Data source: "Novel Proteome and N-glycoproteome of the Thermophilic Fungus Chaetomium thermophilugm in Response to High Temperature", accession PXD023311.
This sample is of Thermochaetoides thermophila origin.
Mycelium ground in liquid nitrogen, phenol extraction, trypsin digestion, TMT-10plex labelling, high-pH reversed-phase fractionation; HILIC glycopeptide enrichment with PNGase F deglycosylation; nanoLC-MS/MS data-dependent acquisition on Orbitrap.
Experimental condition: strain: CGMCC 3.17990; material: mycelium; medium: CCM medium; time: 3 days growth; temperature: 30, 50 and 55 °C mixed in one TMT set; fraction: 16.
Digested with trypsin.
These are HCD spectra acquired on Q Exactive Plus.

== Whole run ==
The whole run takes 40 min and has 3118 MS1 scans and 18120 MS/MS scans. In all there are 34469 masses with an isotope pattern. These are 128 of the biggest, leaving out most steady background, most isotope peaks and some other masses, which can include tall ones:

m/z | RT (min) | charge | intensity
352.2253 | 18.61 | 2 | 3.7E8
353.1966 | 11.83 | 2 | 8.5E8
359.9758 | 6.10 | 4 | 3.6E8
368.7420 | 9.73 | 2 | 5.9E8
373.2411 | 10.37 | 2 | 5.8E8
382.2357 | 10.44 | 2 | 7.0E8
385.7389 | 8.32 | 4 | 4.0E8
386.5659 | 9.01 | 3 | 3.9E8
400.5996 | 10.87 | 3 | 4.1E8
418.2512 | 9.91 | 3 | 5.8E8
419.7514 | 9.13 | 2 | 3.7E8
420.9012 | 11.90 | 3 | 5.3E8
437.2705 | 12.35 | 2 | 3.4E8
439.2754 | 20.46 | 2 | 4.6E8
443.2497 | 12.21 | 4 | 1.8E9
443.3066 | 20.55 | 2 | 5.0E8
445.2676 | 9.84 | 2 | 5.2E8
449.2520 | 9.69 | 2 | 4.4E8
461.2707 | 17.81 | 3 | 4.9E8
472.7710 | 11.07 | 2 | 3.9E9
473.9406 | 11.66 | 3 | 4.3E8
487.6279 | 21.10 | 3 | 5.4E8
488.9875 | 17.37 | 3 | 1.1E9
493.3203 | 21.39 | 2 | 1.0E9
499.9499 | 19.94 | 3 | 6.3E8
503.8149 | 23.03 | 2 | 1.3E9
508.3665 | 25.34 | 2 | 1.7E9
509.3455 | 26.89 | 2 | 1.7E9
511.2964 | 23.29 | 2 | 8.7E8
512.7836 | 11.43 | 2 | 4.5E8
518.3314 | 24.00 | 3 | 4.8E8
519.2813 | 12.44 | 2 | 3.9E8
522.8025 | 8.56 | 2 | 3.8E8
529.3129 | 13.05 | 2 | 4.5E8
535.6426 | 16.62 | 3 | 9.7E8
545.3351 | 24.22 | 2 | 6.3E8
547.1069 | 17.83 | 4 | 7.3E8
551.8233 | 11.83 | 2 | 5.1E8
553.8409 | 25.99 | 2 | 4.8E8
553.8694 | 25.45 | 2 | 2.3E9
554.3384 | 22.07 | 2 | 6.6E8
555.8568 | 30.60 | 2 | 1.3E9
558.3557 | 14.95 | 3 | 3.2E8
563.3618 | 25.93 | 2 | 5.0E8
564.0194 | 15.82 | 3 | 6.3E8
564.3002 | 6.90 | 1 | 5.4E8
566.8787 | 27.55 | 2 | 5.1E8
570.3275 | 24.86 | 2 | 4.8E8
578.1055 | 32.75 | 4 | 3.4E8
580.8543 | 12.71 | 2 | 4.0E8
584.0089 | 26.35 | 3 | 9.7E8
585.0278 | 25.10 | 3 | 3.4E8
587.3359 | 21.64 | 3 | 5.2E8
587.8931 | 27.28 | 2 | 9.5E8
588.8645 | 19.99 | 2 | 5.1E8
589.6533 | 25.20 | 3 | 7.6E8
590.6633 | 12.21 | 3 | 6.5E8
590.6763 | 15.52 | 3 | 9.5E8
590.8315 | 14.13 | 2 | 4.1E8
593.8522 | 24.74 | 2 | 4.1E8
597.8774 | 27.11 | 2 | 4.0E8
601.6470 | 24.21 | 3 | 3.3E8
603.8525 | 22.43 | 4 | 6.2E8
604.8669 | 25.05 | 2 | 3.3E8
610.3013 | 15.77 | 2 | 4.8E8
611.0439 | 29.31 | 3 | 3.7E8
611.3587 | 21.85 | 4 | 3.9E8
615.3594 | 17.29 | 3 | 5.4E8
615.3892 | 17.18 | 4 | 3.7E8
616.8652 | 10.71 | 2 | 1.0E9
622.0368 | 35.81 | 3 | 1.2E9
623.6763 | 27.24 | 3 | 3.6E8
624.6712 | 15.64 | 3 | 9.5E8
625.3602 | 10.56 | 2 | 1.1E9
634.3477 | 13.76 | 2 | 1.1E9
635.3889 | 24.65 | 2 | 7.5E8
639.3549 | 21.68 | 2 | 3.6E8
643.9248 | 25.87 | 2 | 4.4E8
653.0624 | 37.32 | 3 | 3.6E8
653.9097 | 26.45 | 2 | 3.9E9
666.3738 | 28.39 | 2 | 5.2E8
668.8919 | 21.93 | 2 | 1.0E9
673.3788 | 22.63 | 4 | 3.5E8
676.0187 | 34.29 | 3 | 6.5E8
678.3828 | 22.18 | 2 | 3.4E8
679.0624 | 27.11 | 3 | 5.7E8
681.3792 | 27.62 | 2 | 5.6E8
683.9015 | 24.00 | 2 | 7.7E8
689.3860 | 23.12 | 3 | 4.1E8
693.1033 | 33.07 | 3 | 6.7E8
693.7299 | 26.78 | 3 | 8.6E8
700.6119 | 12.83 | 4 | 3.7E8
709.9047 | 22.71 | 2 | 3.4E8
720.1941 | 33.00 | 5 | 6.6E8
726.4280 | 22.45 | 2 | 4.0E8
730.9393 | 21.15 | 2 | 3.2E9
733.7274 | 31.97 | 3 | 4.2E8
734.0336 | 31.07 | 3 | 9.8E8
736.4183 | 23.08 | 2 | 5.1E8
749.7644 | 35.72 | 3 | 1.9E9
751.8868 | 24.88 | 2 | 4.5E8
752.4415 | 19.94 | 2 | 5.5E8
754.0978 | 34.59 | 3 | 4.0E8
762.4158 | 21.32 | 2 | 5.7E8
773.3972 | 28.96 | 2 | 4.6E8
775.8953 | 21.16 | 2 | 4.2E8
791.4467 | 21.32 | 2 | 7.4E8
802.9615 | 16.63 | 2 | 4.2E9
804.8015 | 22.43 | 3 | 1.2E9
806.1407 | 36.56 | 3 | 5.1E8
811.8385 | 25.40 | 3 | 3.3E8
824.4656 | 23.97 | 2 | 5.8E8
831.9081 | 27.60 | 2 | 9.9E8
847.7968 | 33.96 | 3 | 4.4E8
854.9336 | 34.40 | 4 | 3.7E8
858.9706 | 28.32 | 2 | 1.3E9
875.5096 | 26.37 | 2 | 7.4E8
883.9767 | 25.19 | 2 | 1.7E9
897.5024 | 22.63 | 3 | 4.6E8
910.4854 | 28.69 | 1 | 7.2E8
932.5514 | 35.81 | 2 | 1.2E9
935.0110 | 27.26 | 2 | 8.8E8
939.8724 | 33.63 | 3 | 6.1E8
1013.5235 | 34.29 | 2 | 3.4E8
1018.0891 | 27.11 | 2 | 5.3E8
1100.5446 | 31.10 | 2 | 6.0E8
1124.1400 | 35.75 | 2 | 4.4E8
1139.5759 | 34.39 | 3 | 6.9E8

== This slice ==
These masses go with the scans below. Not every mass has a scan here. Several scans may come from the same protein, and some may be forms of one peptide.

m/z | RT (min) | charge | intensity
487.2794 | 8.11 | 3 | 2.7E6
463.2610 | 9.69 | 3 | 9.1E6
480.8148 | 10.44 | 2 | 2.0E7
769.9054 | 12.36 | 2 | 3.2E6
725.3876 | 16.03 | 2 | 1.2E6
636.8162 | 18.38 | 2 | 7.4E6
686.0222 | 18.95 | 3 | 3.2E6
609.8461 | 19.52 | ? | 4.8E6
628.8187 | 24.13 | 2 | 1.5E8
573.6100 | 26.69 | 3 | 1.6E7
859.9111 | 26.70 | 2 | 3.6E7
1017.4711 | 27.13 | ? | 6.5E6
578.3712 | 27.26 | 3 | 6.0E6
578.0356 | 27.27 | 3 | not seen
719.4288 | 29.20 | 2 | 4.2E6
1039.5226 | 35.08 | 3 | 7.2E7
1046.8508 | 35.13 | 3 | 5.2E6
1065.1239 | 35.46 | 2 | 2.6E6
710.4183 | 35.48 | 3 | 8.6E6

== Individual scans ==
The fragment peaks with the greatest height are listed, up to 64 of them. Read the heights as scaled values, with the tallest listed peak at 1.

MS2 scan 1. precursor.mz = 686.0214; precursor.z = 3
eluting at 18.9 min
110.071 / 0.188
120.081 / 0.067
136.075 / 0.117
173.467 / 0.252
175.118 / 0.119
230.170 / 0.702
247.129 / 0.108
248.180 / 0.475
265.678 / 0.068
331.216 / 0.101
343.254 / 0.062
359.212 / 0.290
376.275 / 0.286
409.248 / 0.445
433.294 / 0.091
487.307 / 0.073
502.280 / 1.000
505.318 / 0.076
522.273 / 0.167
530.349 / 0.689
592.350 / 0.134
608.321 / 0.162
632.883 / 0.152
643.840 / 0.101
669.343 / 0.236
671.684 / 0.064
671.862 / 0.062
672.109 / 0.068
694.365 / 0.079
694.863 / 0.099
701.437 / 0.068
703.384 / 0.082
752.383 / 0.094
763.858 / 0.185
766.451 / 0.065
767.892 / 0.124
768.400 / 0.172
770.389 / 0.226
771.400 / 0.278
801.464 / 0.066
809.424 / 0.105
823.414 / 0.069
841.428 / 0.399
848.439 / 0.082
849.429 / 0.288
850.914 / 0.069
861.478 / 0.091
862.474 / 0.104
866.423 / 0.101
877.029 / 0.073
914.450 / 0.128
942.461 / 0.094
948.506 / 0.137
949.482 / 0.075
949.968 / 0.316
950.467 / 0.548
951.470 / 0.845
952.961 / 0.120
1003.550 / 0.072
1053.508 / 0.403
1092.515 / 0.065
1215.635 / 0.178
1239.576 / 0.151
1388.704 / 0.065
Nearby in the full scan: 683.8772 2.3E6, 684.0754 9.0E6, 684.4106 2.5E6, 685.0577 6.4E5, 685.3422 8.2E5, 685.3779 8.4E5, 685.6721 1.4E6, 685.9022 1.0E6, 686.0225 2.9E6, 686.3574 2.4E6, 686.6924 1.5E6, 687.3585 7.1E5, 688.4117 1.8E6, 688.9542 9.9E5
Ion assignments: 376.275 (y1 +K(+229.16)); 433.294 (y2 +G); 530.349 (y3 +P); 265.678 (y3++); 409.248 (y5++ +MR); 1003.550 (y7 +GE); 502.280 (y7++); 1215.635 (y9 +PD); 608.321 (y9++); 643.840 (y10++ +A); 694.365 (y11++ +T); 767.892 (y12++ +F); 849.429 (y13++ +Y); 359.212 (b1 +(+229.16)-E); 522.273 (b2 +Y); 669.343 (b3 +F); 770.389 (b4 +T); 841.428 (b5 +A); 1053.508 (b7 +PD); 1239.576 (b9 +GE); 763.858 (b11++ +MR); 752.383 (b4-H2O); 823.414 (b5-H2O); 1092.515 (b8-H2O); 331.216 (a1); 120.081 (immonium F); 136.075 (immonium Y); 230.170 (intact tag); 694.863 (y11++ M+1); 768.400 (y12++ M+1)
Best hit: (+229.16)-EYFTAPDGEMRPGK(+229.16) (confidence 0.99)

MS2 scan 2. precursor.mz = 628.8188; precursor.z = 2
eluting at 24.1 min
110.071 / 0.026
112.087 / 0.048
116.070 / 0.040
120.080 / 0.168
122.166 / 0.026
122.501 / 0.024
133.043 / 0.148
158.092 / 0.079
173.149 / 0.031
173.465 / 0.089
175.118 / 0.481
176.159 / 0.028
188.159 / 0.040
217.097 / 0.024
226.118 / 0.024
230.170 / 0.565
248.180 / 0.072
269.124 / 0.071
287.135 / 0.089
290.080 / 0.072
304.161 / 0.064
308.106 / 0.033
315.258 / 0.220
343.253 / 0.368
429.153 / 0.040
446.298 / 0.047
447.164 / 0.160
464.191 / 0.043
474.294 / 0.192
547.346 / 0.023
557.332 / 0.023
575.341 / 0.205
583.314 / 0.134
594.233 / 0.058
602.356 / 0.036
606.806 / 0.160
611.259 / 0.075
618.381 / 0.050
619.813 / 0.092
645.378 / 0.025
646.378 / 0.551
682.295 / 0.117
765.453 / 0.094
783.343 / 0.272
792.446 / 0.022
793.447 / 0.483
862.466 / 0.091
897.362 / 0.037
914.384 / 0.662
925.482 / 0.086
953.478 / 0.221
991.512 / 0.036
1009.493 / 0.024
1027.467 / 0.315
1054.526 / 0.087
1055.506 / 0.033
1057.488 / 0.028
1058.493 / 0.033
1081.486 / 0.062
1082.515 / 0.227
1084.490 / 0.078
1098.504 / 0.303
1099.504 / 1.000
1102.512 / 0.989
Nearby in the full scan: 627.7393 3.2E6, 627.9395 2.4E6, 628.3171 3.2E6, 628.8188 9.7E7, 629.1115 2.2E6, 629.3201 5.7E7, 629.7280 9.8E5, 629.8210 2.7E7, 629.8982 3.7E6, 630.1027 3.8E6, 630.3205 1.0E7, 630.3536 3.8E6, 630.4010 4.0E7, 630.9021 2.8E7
Ion assignments: 175.118 (y1 +R); 304.161 (y2 +E); 464.191 (y3 +C(+57.02)); 611.259 (y4 +F); 682.295 (y5 +A); 783.343 (y6 +T); 914.384 (y7 +M); 343.253 (b1 +(+229.16)-L); 474.294 (b2 +M); 575.341 (b3 +T); 646.378 (b4 +A); 793.447 (b5 +F); 953.478 (b6 +C(+57.02)); 1082.515 (b7 +E); 158.092 (y1-NH3); 287.135 (y2-NH3); 447.164 (y3-NH3); 594.233 (y4-NH3); 897.362 (y7-NH3); 557.332 (b3-H2O); 315.258 (a1); 446.298 (a2); 547.346 (a3); 618.381 (a4); 765.453 (a5); 925.482 (a6); 1054.526 (a7); 619.813 (parent-H2O++); 290.080 (C(+57.02)E internal); 308.106 (FC(+57.02) internal); 112.087 (immonium R-NH3); 120.080 (immonium F); 133.043 (immonium C(cam)); 230.170 (intact tag)
Best hit: (+229.16)-LMTAFC(+57.02)ER (confidence 0.99)

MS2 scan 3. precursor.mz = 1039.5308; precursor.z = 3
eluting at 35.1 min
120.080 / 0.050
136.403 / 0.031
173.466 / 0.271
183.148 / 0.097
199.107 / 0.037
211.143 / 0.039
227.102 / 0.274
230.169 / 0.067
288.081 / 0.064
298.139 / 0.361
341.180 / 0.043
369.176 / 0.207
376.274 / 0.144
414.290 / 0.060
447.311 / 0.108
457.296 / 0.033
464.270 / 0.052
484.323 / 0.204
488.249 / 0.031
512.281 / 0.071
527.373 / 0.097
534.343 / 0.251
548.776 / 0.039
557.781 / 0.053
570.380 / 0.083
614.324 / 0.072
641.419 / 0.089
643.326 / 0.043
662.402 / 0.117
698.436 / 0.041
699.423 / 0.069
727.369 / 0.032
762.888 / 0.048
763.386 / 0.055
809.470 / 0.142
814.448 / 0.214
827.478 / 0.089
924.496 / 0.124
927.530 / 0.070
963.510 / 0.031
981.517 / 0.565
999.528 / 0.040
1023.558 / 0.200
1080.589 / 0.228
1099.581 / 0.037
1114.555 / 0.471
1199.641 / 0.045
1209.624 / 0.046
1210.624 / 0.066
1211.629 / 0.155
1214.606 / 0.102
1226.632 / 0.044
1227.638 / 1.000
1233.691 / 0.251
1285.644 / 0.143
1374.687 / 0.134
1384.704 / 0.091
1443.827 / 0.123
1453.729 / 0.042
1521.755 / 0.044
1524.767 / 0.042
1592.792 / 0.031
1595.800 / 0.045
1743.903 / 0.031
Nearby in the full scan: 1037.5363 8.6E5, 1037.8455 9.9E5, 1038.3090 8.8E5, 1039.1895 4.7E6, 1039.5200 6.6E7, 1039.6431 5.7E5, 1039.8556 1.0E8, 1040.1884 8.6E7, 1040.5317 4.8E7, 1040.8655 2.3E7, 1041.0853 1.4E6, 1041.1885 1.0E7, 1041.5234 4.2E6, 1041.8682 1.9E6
Ion assignments: 376.274 (y1 +K(+229.16)); 447.311 (y2 +A); 534.343 (y3 +S); 662.402 (y4 +Q); 809.470 (y5 +F); 924.496 (y6 +D); 981.517 (y7 +G); 1080.589 (y8 +V); 1211.629 (y9 +M); 1374.687 (y10 +Y); 1521.755 (y11 +F); 1592.792 (y12 +A); 414.290 (b2 +(+229.16)-AI); 527.373 (b3 +L); 641.419 (b4 +N); 698.436 (b5 +G); 827.478 (b6 +E); 999.528 (b8 +GD); 1114.555 (b9 +D); 1227.638 (b10 +L); 1453.729 (b12 +PE); 1524.767 (b13 +A); 1595.800 (b14 +A); 963.510 (y7-H2O); 1209.624 (b10-H2O); 1199.641 (a10); 183.148 (LP-CO internal); 199.107 (PE-CO internal); 211.143 (LP internal); 227.102 (PE internal); 288.081 (GDD internal); 298.139 (PEA internal); 369.176 (PEAA internal); 120.080 (immonium F); 230.169 (intact tag); 1210.624 (b10-H2O M+1)
Best hit: (+229.16)-AILNGEGDDLPEAAFYMVGDFQSAK(+229.16) (confidence 0.90)
Likely co-fragmented peptide: (+229.16)-NLIEDLGDDAVMGTPIPIPNVNDPVLR [z=3] - 457.296 (b2); 484.323 (y4); 570.380 (b3); 699.423 (b4); 814.448 (b5); 927.530 (b6); 1023.558 (y9); 1099.581 (b8); 1214.606 (b9); 1233.691 (y11); 1285.644 (b10); 1384.704 (b11); 1443.827 (y13)

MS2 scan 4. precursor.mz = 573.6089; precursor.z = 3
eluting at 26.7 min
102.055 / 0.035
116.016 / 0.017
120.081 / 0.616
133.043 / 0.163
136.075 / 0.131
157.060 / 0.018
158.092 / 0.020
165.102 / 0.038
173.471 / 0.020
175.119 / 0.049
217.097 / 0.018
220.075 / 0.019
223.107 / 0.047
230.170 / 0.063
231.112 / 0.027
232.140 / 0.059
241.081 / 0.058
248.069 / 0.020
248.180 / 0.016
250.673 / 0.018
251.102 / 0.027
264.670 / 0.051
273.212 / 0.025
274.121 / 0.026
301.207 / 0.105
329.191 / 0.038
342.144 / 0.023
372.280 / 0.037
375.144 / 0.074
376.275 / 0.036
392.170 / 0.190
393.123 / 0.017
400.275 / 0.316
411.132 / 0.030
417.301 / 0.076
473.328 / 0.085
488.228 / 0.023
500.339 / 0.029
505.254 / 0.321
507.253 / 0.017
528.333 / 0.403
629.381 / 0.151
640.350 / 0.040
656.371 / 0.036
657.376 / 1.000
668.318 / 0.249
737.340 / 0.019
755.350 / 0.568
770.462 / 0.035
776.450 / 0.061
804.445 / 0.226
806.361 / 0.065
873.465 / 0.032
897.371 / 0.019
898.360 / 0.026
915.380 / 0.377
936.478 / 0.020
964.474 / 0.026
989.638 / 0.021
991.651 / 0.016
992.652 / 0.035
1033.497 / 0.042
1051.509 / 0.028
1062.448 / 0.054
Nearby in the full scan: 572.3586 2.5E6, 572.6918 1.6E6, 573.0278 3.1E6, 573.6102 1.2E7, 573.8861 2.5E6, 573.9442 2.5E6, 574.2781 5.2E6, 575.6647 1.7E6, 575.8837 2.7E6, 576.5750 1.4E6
Ion assignments: 175.119 (y1 +R); 232.140 (y2 +G); 392.170 (y3 +C(+57.02)); 505.254 (y4 +L); 668.318 (y5 +Y); 755.350 (y6 +S); 915.380 (y7 +C(+57.02)); 1062.448 (y8 +F); 301.207 (b1 +(+229.16)-A); 400.275 (b2 +V); 528.333 (b3 +Q); 657.376 (b4 +E); 804.445 (b5 +F); 964.474 (b6 +C(+57.02)); 1051.509 (b7 +S); 158.092 (y1-NH3); 375.144 (y3-NH3); 488.228 (y4-NH3); 737.340 (y6-H2O); 897.371 (y7-H2O); 898.360 (y7-NH3); 640.350 (b4-NH3); 1033.497 (b7-H2O); 273.212 (a1); 372.280 (a2); 500.339 (a3); 629.381 (a4); 776.450 (a5); 936.478 (a6); 220.075 (C(+57.02)S-CO internal); 223.107 (SY-CO internal); 248.069 (C(+57.02)S internal); 251.102 (SY internal); 274.121 (LC(+57.02) internal); 393.123 (C(+57.02)SY-H2O internal); 411.132 (C(+57.02)SY internal); 102.055 (immonium E); 120.081 (immonium F); 133.043 (immonium C(cam)); 136.075 (immonium Y); 230.170 (intact tag)
Best hit: (+229.16)-AVQEFC(+57.02)SYLC(+57.02)GR (confidence 0.99)

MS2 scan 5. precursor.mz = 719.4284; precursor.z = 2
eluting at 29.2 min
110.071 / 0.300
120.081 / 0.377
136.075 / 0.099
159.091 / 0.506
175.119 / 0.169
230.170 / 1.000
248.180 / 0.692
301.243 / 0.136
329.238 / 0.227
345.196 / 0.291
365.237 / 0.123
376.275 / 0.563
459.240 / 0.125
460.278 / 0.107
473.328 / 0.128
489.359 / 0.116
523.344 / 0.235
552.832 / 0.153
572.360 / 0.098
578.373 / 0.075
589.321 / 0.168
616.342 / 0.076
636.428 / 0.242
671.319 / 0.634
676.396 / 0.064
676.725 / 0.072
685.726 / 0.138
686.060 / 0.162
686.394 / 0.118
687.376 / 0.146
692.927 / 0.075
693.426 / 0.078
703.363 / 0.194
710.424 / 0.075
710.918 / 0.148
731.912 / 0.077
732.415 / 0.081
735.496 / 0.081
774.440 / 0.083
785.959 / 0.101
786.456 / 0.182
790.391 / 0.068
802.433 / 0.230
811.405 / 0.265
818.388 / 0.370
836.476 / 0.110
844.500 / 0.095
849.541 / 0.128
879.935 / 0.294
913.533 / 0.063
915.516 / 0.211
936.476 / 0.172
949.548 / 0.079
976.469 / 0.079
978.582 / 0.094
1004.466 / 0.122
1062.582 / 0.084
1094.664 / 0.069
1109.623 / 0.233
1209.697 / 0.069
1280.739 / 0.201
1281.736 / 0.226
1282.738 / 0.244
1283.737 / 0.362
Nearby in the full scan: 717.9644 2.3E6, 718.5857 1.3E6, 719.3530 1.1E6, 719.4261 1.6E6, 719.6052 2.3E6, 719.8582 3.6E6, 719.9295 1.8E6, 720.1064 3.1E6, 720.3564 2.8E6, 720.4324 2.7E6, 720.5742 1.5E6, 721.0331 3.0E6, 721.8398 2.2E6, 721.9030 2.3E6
Ion assignments: -
Best hit: not identified

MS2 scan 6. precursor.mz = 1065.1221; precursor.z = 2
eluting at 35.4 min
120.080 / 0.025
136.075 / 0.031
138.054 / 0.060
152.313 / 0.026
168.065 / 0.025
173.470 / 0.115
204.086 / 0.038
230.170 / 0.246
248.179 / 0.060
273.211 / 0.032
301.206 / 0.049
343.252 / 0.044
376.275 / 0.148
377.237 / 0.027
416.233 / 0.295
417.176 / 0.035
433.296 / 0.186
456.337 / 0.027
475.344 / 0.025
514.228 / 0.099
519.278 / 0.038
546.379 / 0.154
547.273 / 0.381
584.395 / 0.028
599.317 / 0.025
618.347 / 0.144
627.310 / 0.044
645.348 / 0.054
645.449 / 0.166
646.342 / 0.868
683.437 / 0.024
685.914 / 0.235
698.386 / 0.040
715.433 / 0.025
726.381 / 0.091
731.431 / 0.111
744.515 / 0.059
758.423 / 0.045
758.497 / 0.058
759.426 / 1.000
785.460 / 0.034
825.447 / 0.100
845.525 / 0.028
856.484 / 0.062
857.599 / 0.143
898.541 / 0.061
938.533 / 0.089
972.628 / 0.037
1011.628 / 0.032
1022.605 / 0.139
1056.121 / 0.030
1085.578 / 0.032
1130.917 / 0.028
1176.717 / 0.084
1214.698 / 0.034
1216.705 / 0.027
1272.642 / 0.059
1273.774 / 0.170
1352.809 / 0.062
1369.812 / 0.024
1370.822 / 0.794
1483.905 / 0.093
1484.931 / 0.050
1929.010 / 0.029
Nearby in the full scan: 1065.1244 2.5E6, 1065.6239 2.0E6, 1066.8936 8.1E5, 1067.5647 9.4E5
Ion assignments: 376.275 (y1 +K(+229.16)); 433.296 (y2 +G); 546.379 (y3 +L); 645.449 (y4 +V); 744.515 (y5 +V); 857.599 (y6 +L); 972.628 (y7 +D); 1176.717 (y9 +GF); 1273.774 (y10 +P); 1370.822 (y11 +P); 685.914 (y11++); 1483.905 (y12 +L); 301.206 (b1 +(+229.16)-A); 416.233 (b2 +D); 547.273 (b3 +M); 646.342 (b4 +V); 759.426 (b5 +L); 856.484 (b6 +P); 1272.642 (b10); 1352.809 (y11-H2O); 273.211 (a1); 519.278 (a3); 618.347 (a4); 731.431 (a5); 1056.121 (parent-H2O++); 417.176 (PGFD internal); 514.228 (PPGFD internal); 627.310 (PPGFDL internal); 120.080 (immonium F); 230.170 (intact tag)
Best hit: (+229.16)-ADMVLPPGFDLVVLGK(+229.16) (confidence 0.99)

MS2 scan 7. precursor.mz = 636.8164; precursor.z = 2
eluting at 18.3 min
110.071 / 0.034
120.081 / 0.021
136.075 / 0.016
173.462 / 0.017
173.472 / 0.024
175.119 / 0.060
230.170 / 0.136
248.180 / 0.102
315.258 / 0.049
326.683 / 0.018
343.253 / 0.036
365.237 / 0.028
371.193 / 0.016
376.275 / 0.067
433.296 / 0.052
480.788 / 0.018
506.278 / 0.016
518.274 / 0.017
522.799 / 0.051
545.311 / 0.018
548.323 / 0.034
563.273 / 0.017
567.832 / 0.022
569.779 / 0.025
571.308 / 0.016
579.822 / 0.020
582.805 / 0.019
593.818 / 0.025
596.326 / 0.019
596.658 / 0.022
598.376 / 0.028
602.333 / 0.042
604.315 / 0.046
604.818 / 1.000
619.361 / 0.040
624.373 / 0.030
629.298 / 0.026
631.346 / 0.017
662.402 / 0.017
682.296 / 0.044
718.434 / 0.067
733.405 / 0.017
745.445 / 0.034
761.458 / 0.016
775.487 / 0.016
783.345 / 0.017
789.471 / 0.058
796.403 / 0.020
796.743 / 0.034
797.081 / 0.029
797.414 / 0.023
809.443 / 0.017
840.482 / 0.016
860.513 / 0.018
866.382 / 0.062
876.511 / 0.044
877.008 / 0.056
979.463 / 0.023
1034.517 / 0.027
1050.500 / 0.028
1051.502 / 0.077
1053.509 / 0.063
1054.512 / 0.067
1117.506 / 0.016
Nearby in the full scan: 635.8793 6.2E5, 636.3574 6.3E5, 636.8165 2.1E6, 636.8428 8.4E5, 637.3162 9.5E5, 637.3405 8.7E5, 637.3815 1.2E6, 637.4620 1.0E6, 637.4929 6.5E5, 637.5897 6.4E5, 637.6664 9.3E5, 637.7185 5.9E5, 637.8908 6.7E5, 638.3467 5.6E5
Against scan 2, the neutral mass is about 16.00 Da heavier. Shared peaks include scan 2's b1, y1, y5 and y6. Shifted by that mass: scan 2's b5 to 809.443.
Ion assignments: 175.119 (y1 +R); 682.296 (y5); 783.345 (y6 +T); 343.253 (b1 +(+229.16)-L); 809.443 (b5); 866.382 (y7-CH4SO); 598.376 (b4-CH4SO); 745.445 (b5-CH4SO); 1034.517 (b7-CH4SO); 315.258 (a1); 604.818 (parent-CH4SO++); 120.081 (immonium F); 230.170 (intact tag)
Best hit: (+229.16)-LM(+15.99)TAFC(+57.02)ER (confidence 0.90)

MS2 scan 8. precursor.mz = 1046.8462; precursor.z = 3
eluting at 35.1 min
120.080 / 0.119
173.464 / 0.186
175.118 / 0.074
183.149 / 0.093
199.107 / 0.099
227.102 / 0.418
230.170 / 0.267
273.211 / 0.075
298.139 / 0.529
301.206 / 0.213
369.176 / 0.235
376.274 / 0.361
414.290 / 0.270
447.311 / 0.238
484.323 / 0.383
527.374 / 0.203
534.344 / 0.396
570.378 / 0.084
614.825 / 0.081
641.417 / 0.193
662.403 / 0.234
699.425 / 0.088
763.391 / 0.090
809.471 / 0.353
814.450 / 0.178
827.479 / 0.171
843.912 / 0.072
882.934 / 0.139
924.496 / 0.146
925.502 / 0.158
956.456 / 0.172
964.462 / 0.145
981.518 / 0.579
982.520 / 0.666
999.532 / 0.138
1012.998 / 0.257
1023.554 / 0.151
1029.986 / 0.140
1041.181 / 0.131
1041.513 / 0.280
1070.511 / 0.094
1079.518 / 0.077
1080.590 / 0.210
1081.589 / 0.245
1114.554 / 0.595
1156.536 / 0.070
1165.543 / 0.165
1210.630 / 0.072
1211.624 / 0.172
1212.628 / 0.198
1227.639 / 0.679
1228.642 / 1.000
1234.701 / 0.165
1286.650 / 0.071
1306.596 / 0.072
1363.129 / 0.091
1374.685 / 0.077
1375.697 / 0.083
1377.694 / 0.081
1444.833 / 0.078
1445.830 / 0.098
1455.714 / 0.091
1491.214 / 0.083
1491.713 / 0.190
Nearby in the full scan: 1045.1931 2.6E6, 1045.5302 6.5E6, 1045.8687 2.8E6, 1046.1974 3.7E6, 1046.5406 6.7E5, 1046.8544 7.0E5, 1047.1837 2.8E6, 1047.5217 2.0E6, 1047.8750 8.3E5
Relative to scan 3, this peptide measures about 21.95 Da heavier. Recurring here: that scan's y3, y4, y5, y6, y7, y8, y9 and y10.
Ion assignments: 376.274 (y1 +K(+229.16)); 447.311 (y2 +A); 534.344 (y3 +S); 662.403 (y4 +Q); 809.471 (y5 +F); 924.496 (y6 +D); 981.518 (y7 +G); 1080.590 (y8 +V); 1211.624 (y9 +M); 1374.685 (y10 +Y); 956.456 (y15++); 1012.998 (y16++ +L); 1070.511 (y17++ +D); 1156.536 (y19++ +GD); 1306.596 (y22++ +NGE); 1363.129 (y23++ +L); 301.206 (b1 +(+229.16)-A); 414.290 (b2 +I); 527.374 (b3 +L); 641.417 (b4 +N); 827.479 (b6 +GE); 999.532 (b8 +GD); 1114.554 (b9 +D); 1227.639 (b10 +L); 273.211 (a1); 1041.181 (parent-NH3+++); 120.080 (immonium F); 230.170 (intact tag); 925.502 (y6 M+1); 982.520 (y7 M+1); 1041.513 (parent-NH3+++ M+1); 1081.589 (y8 M+1); 1212.628 (y9 M+1); 1228.642 (b10 M+1); 1375.697 (y10 M+1)
Best hit: (+229.16)-AILNGEGDDLPEAAFYMVGDFQSAK(+229.16) plus a sodium ion in place of a proton (+21.982 Da), site not determined (confidence 0.90)

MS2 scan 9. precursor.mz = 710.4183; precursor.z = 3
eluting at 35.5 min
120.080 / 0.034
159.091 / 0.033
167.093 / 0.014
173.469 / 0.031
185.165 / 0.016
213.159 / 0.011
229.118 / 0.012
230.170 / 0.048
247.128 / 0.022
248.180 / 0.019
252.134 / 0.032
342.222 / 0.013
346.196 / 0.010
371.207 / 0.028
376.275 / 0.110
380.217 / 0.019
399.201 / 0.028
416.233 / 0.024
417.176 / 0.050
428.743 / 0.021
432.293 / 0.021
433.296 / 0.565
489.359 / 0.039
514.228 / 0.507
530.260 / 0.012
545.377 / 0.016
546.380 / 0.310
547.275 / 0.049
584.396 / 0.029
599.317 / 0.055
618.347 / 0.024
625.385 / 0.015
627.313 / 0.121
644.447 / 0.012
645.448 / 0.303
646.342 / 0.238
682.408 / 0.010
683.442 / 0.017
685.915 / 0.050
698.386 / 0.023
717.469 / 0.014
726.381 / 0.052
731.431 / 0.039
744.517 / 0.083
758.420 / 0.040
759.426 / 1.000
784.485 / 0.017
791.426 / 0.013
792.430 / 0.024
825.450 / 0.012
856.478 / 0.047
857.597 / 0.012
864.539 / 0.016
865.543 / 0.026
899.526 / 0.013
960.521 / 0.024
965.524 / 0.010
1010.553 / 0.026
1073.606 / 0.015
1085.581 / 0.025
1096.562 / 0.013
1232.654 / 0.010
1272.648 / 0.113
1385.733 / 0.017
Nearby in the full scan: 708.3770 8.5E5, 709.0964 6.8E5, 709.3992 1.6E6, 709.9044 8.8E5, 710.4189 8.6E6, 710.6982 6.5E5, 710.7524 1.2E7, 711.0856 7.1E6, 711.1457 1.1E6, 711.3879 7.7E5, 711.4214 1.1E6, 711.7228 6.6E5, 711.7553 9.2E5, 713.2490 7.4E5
Same neutral mass as scan 6, in a different charge state and at about the same time. Shared peaks include scan 6's b10, y1, y2, y3, y4, y5, y6 and y11++.
Ion assignments: 376.275 (y1 +K(+229.16)); 433.296 (y2 +G); 546.380 (y3 +L); 645.448 (y4 +V); 744.517 (y5 +V); 857.597 (y6 +L); 685.915 (y11++); 416.233 (b2 +(+229.16)-AD); 547.275 (b3 +M); 646.342 (b4 +V); 759.426 (b5 +L); 856.478 (b6 +P); 1010.553 (b8 +PG); 1272.648 (b10 +FD); 1385.733 (b11 +L); 618.347 (a4); 731.431 (a5); 185.165 (VL-CO internal); 213.159 (VL internal); 229.118 (DL internal); 252.134 (PPG internal); 399.201 (PPGF internal); 417.176 (PGFD internal); 514.228 (PPGFD internal); 530.260 (PGFDL internal); 627.313 (PPGFDL internal); 120.080 (immonium F); 230.170 (intact tag)
Best hit: (+229.16)-ADMVLPPGFDLVVLGK(+229.16) (confidence 0.99)

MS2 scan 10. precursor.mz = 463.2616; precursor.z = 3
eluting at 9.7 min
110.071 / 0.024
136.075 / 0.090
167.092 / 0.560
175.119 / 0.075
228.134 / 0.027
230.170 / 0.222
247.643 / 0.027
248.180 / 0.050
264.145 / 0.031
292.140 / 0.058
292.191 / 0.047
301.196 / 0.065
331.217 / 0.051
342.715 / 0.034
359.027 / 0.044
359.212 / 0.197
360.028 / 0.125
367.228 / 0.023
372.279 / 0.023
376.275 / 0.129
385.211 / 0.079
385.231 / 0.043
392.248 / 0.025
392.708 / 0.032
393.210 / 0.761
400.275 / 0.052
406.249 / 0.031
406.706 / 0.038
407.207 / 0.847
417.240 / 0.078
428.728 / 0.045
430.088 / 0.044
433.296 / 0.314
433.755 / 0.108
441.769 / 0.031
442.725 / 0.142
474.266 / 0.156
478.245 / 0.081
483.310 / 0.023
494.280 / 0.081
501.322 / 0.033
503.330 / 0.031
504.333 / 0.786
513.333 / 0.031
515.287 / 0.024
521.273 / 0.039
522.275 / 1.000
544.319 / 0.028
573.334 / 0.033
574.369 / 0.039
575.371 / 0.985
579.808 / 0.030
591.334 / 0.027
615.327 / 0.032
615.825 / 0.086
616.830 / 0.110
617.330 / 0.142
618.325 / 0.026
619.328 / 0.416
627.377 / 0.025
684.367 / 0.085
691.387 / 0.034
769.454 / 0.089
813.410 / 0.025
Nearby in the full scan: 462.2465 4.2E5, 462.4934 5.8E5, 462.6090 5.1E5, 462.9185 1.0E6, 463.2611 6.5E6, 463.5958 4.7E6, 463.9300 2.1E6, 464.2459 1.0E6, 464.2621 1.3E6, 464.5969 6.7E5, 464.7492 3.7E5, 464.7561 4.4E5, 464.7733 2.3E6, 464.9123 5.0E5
Ion assignments: 376.275 (y1 +K(+229.16)); 433.296 (y2 +G); 504.333 (y3 +A); 575.371 (y4 +A); 769.454 (y5 +H(+57.02)); 385.231 (y5++); 433.755 (y6++ +P); 515.287 (y7++ +Y); 359.212 (b1 +(+229.16)-E); 522.275 (b2 +Y); 619.328 (b3 +P); 813.410 (b4 +H(+57.02)); 407.207 (b4++); 442.725 (b5++ +A); 478.245 (b6++ +A); 331.217 (a1); 494.280 (a2); 591.334 (a3); 264.145 (PH(+57.02)-CO internal); 292.140 (PH(+57.02) internal); 110.071 (immonium H); 136.075 (immonium Y); 230.170 (intact tag)
Best hit: (+229.16)-EYPH(+57.02)AAGK(+229.16) (confidence 0.90)

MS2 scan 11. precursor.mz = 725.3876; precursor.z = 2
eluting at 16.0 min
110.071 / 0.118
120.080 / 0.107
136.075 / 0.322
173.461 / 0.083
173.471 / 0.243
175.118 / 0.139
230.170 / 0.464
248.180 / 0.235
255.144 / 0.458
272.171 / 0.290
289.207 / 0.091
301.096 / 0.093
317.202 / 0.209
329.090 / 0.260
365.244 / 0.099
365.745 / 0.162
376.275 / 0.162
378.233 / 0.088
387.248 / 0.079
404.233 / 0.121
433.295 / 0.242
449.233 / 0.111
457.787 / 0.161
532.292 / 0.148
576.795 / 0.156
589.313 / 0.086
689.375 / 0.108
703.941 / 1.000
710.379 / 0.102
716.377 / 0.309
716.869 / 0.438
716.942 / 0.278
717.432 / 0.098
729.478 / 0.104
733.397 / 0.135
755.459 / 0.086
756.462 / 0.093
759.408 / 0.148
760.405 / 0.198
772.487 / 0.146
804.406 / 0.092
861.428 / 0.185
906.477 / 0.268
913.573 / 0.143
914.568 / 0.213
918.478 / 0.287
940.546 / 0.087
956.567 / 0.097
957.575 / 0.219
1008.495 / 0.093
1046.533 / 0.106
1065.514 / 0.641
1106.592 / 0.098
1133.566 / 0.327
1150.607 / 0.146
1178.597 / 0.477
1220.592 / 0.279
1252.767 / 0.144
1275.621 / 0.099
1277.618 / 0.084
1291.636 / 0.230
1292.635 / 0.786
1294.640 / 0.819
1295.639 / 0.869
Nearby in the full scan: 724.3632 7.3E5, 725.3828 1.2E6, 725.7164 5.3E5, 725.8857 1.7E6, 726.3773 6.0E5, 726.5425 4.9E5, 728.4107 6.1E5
Ion assignments: 175.118 (y1 +R); 272.171 (y2 +P); 733.397 (y7); 918.478 (y9 +GQ); 1046.533 (y10 +Q); 1133.566 (y11 +S); 317.202 (b1 +(+229.16)-S); 404.233 (b2 +S); 532.292 (b3 +Q); 589.313 (b4 +G); 804.406 (b6 +QS); 861.428 (b7 +G); 1008.495 (b8 +F); 1065.514 (b9 +G); 1178.597 (b10 +I); 255.144 (y2-NH3); 289.207 (a1); 1150.607 (a10); 716.377 (parent-H2O++); 716.869 (parent-NH3++); 120.080 (immonium F); 230.170 (intact tag)
Best hit: (+229.16)-SSQGQSGFGIPR (confidence 0.99)

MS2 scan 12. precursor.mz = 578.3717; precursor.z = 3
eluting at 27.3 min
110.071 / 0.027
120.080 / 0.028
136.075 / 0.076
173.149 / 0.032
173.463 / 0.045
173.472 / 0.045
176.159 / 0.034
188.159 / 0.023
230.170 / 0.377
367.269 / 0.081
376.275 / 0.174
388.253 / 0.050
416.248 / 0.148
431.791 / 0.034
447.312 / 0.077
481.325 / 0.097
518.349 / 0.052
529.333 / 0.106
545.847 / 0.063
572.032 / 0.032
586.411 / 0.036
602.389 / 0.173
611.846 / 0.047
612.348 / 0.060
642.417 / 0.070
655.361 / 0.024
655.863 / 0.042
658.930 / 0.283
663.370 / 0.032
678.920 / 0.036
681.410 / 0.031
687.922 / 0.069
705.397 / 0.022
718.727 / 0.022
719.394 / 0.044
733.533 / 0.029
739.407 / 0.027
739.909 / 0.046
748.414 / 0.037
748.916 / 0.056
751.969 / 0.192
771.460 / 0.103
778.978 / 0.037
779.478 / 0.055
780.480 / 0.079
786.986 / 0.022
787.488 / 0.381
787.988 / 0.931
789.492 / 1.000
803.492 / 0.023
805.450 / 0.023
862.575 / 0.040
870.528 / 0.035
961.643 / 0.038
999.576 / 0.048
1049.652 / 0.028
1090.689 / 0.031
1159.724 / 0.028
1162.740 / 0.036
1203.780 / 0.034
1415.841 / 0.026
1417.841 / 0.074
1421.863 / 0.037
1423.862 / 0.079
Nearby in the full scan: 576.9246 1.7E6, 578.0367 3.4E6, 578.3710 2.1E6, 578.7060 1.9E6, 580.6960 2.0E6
Ion assignments: 376.275 (y1 +K(+229.16)); 733.533 (y2 +K(+229.16)); 367.269 (y2++); 862.575 (y3 +E); 431.791 (y3++); 961.643 (y4 +V); 481.325 (y4++); 1090.689 (y5 +E); 545.847 (y5++); 1203.780 (y6 +L); 602.389 (y6++); 658.930 (y7++ +L); 416.248 (b1 +(+229.16)-W); 529.333 (b2 +L); 642.417 (b3 +L); 771.460 (b4 +E); 870.528 (b5 +V); 999.576 (b6 +E); 678.920 (b7++ +K(+229.16)); 388.253 (a1); 572.032 (parent-H2O+++); 230.170 (intact tag)
Best hit: (+229.16)-WLLEVEK(+229.16)K(+229.16) with an M+1 precursor (confidence 0.99)

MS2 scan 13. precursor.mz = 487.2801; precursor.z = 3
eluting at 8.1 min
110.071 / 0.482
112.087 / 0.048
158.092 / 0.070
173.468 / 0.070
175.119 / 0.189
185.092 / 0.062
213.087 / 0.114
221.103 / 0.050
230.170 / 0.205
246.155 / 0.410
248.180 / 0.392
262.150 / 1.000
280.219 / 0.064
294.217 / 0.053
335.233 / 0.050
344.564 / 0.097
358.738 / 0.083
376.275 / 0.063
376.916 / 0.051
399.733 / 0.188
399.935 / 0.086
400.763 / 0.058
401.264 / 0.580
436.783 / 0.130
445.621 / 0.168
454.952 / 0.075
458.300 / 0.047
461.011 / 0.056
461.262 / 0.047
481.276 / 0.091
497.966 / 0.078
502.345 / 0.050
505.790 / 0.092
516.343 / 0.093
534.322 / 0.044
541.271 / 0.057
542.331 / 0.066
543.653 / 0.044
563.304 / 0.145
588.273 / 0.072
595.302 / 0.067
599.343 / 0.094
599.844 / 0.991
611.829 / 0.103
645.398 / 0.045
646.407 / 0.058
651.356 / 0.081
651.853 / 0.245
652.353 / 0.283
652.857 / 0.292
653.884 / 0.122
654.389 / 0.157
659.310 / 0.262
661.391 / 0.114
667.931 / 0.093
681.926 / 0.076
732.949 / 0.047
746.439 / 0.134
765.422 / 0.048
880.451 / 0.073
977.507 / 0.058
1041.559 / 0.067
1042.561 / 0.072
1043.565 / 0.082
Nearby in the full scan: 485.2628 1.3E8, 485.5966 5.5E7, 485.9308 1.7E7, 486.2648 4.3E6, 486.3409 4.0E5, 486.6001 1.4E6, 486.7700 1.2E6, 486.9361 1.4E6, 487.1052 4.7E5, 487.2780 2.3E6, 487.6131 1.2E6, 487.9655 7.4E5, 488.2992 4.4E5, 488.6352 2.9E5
Ion assignments: 175.119 (y1 +R); 262.150 (y2 +S); 588.273 (y5 +PND); 659.310 (y6 +A); 294.217 (b1++ +(+229.16)-K(+229.16)); 401.264 (b3++ +VD); 436.783 (b4++ +A); 542.331 (b6++ +PN); 599.844 (b7++ +D); 158.092 (y1-NH3); 481.276 (parent-H2O+++); 112.087 (immonium R-NH3); 230.170 (intact tag)
Best hit: (+229.16)-K(+229.16)VDAPNDSR (confidence 0.99)

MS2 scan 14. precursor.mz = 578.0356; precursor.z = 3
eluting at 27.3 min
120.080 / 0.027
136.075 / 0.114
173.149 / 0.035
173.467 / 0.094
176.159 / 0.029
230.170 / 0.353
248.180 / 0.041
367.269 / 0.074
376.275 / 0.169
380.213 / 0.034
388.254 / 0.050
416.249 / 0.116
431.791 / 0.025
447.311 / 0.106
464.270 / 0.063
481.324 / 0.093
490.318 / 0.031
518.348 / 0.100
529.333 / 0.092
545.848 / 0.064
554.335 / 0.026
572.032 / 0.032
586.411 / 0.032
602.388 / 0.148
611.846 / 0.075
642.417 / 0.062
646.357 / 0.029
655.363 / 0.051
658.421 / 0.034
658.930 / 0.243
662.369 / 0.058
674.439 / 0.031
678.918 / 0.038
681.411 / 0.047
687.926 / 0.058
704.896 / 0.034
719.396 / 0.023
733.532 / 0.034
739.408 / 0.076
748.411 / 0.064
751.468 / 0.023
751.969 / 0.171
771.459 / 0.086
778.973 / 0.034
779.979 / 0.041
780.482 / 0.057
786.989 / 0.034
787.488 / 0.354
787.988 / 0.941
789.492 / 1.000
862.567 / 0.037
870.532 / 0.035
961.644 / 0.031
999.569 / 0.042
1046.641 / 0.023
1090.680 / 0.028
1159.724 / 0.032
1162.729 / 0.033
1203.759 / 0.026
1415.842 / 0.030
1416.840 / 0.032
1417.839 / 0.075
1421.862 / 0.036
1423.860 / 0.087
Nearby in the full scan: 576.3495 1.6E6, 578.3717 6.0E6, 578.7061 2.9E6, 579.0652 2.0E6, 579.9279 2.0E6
Ion assignments: 376.275 (y1 +K(+229.16)); 733.532 (y2 +K(+229.16)); 367.269 (y2++); 862.567 (y3 +E); 431.791 (y3++); 961.644 (y4 +V); 481.324 (y4++); 1090.680 (y5 +E); 545.848 (y5++); 1203.759 (y6 +L); 602.388 (y6++); 658.930 (y7++ +L); 416.249 (b1 +(+229.16)-W); 529.333 (b2 +L); 642.417 (b3 +L); 771.459 (b4 +E); 870.532 (b5 +V); 999.569 (b6 +E); 678.918 (b7++ +K(+229.16)); 388.254 (a1); 572.032 (parent-H2O+++); 230.170 (intact tag)
Best hit: (+229.16)-WLLEVEK(+229.16)K(+229.16) (confidence 0.99)

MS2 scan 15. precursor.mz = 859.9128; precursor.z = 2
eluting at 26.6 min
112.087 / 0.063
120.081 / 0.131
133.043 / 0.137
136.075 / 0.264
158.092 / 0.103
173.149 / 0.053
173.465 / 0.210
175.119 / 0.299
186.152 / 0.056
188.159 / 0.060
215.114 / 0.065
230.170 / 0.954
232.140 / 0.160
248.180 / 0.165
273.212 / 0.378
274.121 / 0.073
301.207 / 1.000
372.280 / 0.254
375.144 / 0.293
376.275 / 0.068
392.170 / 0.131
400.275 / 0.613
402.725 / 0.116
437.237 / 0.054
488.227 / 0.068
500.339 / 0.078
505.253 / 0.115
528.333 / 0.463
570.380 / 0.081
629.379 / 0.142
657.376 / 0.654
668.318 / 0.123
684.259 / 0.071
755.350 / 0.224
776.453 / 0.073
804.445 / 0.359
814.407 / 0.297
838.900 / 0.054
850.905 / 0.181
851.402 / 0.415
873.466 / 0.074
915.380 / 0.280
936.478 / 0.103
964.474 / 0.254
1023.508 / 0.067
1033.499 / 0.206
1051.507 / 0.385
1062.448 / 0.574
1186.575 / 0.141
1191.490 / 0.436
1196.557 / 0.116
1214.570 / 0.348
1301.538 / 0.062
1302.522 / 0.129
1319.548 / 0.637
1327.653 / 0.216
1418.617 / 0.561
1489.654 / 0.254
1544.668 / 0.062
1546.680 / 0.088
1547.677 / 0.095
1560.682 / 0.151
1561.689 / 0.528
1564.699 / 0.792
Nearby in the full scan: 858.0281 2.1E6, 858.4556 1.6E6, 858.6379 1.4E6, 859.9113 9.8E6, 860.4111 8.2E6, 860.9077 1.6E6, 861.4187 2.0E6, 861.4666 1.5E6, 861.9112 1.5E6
Same neutral mass as scan 4, in a different charge state and at about the same time. Recurring here: that scan's y1, y2, y3, y4, y5, y6, y7 and y8.
Ion assignments: 175.119 (y1 +R); 232.140 (y2 +G); 392.170 (y3 +C(+57.02)); 505.253 (y4 +L); 668.318 (y5 +Y); 755.350 (y6 +S); 915.380 (y7 +C(+57.02)); 1062.448 (y8 +F); 1191.490 (y9 +E); 1319.548 (y10 +Q); 1418.617 (y11 +V); 301.207 (b1 +(+229.16)-A); 400.275 (b2 +V); 528.333 (b3 +Q); 657.376 (b4 +E); 804.445 (b5 +F); 964.474 (b6 +C(+57.02)); 1051.507 (b7 +S); 1214.570 (b8 +Y); 1327.653 (b9 +L); 158.092 (y1-NH3); 215.114 (y2-NH3); 375.144 (y3-NH3); 488.227 (y4-NH3); 1301.538 (y10-H2O); 1302.522 (y10-NH3); 1033.499 (b7-H2O); 1196.557 (b8-H2O); 273.212 (a1); 372.280 (a2); 500.339 (a3); 629.379 (a4); 776.453 (a5); 936.478 (a6); 1023.508 (a7); 1186.575 (a8); 850.905 (parent-H2O++); 851.402 (parent-NH3++); 274.121 (LC(+57.02) internal); 112.087 (immonium R-NH3); 120.081 (immonium F); 133.043 (immonium C(cam)); 136.075 (immonium Y); 230.170 (intact tag)
Best hit: (+229.16)-AVQEFC(+57.02)SYLC(+57.02)GR (confidence 0.99)

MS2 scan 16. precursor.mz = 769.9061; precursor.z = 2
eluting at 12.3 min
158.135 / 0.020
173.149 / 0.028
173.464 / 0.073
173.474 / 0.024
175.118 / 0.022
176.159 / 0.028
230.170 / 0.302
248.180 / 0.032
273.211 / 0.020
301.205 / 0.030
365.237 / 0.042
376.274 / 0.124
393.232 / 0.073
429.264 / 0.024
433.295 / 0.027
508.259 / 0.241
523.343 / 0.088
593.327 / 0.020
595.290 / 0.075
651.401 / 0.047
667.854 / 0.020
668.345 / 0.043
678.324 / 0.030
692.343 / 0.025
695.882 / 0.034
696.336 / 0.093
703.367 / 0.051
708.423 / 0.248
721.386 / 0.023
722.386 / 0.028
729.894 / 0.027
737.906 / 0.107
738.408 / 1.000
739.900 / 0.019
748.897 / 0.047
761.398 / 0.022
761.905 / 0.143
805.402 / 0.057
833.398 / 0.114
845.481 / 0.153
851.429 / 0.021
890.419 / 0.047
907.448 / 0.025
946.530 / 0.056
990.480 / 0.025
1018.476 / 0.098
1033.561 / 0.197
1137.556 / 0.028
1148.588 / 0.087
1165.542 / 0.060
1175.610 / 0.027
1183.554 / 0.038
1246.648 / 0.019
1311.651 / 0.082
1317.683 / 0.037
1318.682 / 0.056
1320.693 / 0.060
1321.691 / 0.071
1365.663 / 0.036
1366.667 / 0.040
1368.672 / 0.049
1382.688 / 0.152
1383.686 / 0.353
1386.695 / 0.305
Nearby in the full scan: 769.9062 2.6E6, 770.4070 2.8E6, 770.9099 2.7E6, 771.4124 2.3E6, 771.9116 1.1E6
Ion assignments: 376.274 (y1 +K(+229.16)); 433.295 (y2 +G); 593.327 (y3 +C(+57.02)); 721.386 (y4 +Q); 301.205 (b1 +(+229.16)-A); 429.264 (b2 +Q); 833.398 (y5-NH3); 273.211 (a1); 737.906 (parent-CH4SO++); 761.398 (parent-NH3++); 230.170 (intact tag)
Best hit: (+229.16)-AQM(+15.99)LEQC(+57.02)GK(+229.16) (confidence 0.90)

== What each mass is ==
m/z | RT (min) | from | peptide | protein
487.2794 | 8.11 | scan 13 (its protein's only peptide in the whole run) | (+229.16)-K(+229.16)VDAPNDSR | Exocyst complex component EXO84 (G0S6E5) (rests on one peptide)
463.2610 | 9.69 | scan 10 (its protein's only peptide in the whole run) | (+229.16)-EYPH(+57.02)AAGK(+229.16) | Elongation factor 1-gamma-like protein (G0SGX0) (rests on one peptide)
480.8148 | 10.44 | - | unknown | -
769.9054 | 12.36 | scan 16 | (+229.16)-AQM(+15.99)LEQC(+57.02)GK(+229.16) | Tryptophan synthase (G0RYU7)
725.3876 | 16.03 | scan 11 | (+229.16)-SSQGQSGFGIPR | SANT SWI3, ADA2, N-coR and TFIIIB'' DNA-binding domain-containing protein (G0S124)
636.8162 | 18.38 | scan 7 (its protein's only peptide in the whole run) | (+229.16)-LM(+15.99)TAFC(+57.02)ER | Ubiquitin-like protein (G0SER8) (rests on one peptide)
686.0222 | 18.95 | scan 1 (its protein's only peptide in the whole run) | (+229.16)-EYFTAPDGEMRPGK(+229.16) | RNA polymerase II transcriptional coactivator-like protein (G0SDB3) (rests on one peptide)
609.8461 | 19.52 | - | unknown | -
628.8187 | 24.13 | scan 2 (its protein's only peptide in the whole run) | (+229.16)-LMTAFC(+57.02)ER | Ubiquitin-like protein (G0SER8) (rests on one peptide)
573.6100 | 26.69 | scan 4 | (+229.16)-AVQEFC(+57.02)SYLC(+57.02)GR | Tryptophan synthase (G0RYU7)
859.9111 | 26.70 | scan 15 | (+229.16)-AVQEFC(+57.02)SYLC(+57.02)GR | Tryptophan synthase (G0RYU7)
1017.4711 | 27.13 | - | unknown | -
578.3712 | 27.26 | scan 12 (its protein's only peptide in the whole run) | (+229.16)-WLLEVEK(+229.16)K(+229.16) with an M+1 precursor | ABM domain-containing protein (G0S3F9) (rests on one peptide)
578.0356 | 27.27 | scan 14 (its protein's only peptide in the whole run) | (+229.16)-WLLEVEK(+229.16)K(+229.16) | ABM domain-containing protein (G0S3F9) (rests on one peptide)
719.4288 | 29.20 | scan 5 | unknown | -
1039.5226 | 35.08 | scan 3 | (+229.16)-AILNGEGDDLPEAAFYMVGDFQSAK(+229.16) | ATP synthase subunit beta (G0RYC9)
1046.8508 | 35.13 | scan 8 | (+229.16)-AILNGEGDDLPEAAFYMVGDFQSAK(+229.16) with a sodium ion in place of a proton (+21.982 Da); the site is not settled | ATP synthase subunit beta (G0RYC9)
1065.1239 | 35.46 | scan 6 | (+229.16)-ADMVLPPGFDLVVLGK(+229.16) | SANT SWI3, ADA2, N-coR and TFIIIB'' DNA-binding domain-containing protein (G0S124)
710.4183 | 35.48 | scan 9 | (+229.16)-ADMVLPPGFDLVVLGK(+229.16) | SANT SWI3, ADA2, N-coR and TFIIIB'' DNA-binding domain-containing protein (G0S124)

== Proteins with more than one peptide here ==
- Scans 4, 15 and 16: 2 peptides of Tryptophan synthase (CTHT_0000630, G0RYU7, Chaetomium thermophilum). These scans cover residues 252-263 and 515-523 of its 704 residues.
- Scans 6, 9 and 11: 2 peptides of SANT SWI3, ADA2, N-coR and TFIIIB'' DNA-binding domain-containing protein (CTHT_0012090, G0S124, Chaetomium thermophilum). These scans cover residues 102-113 and 711-726 of its 831 residues.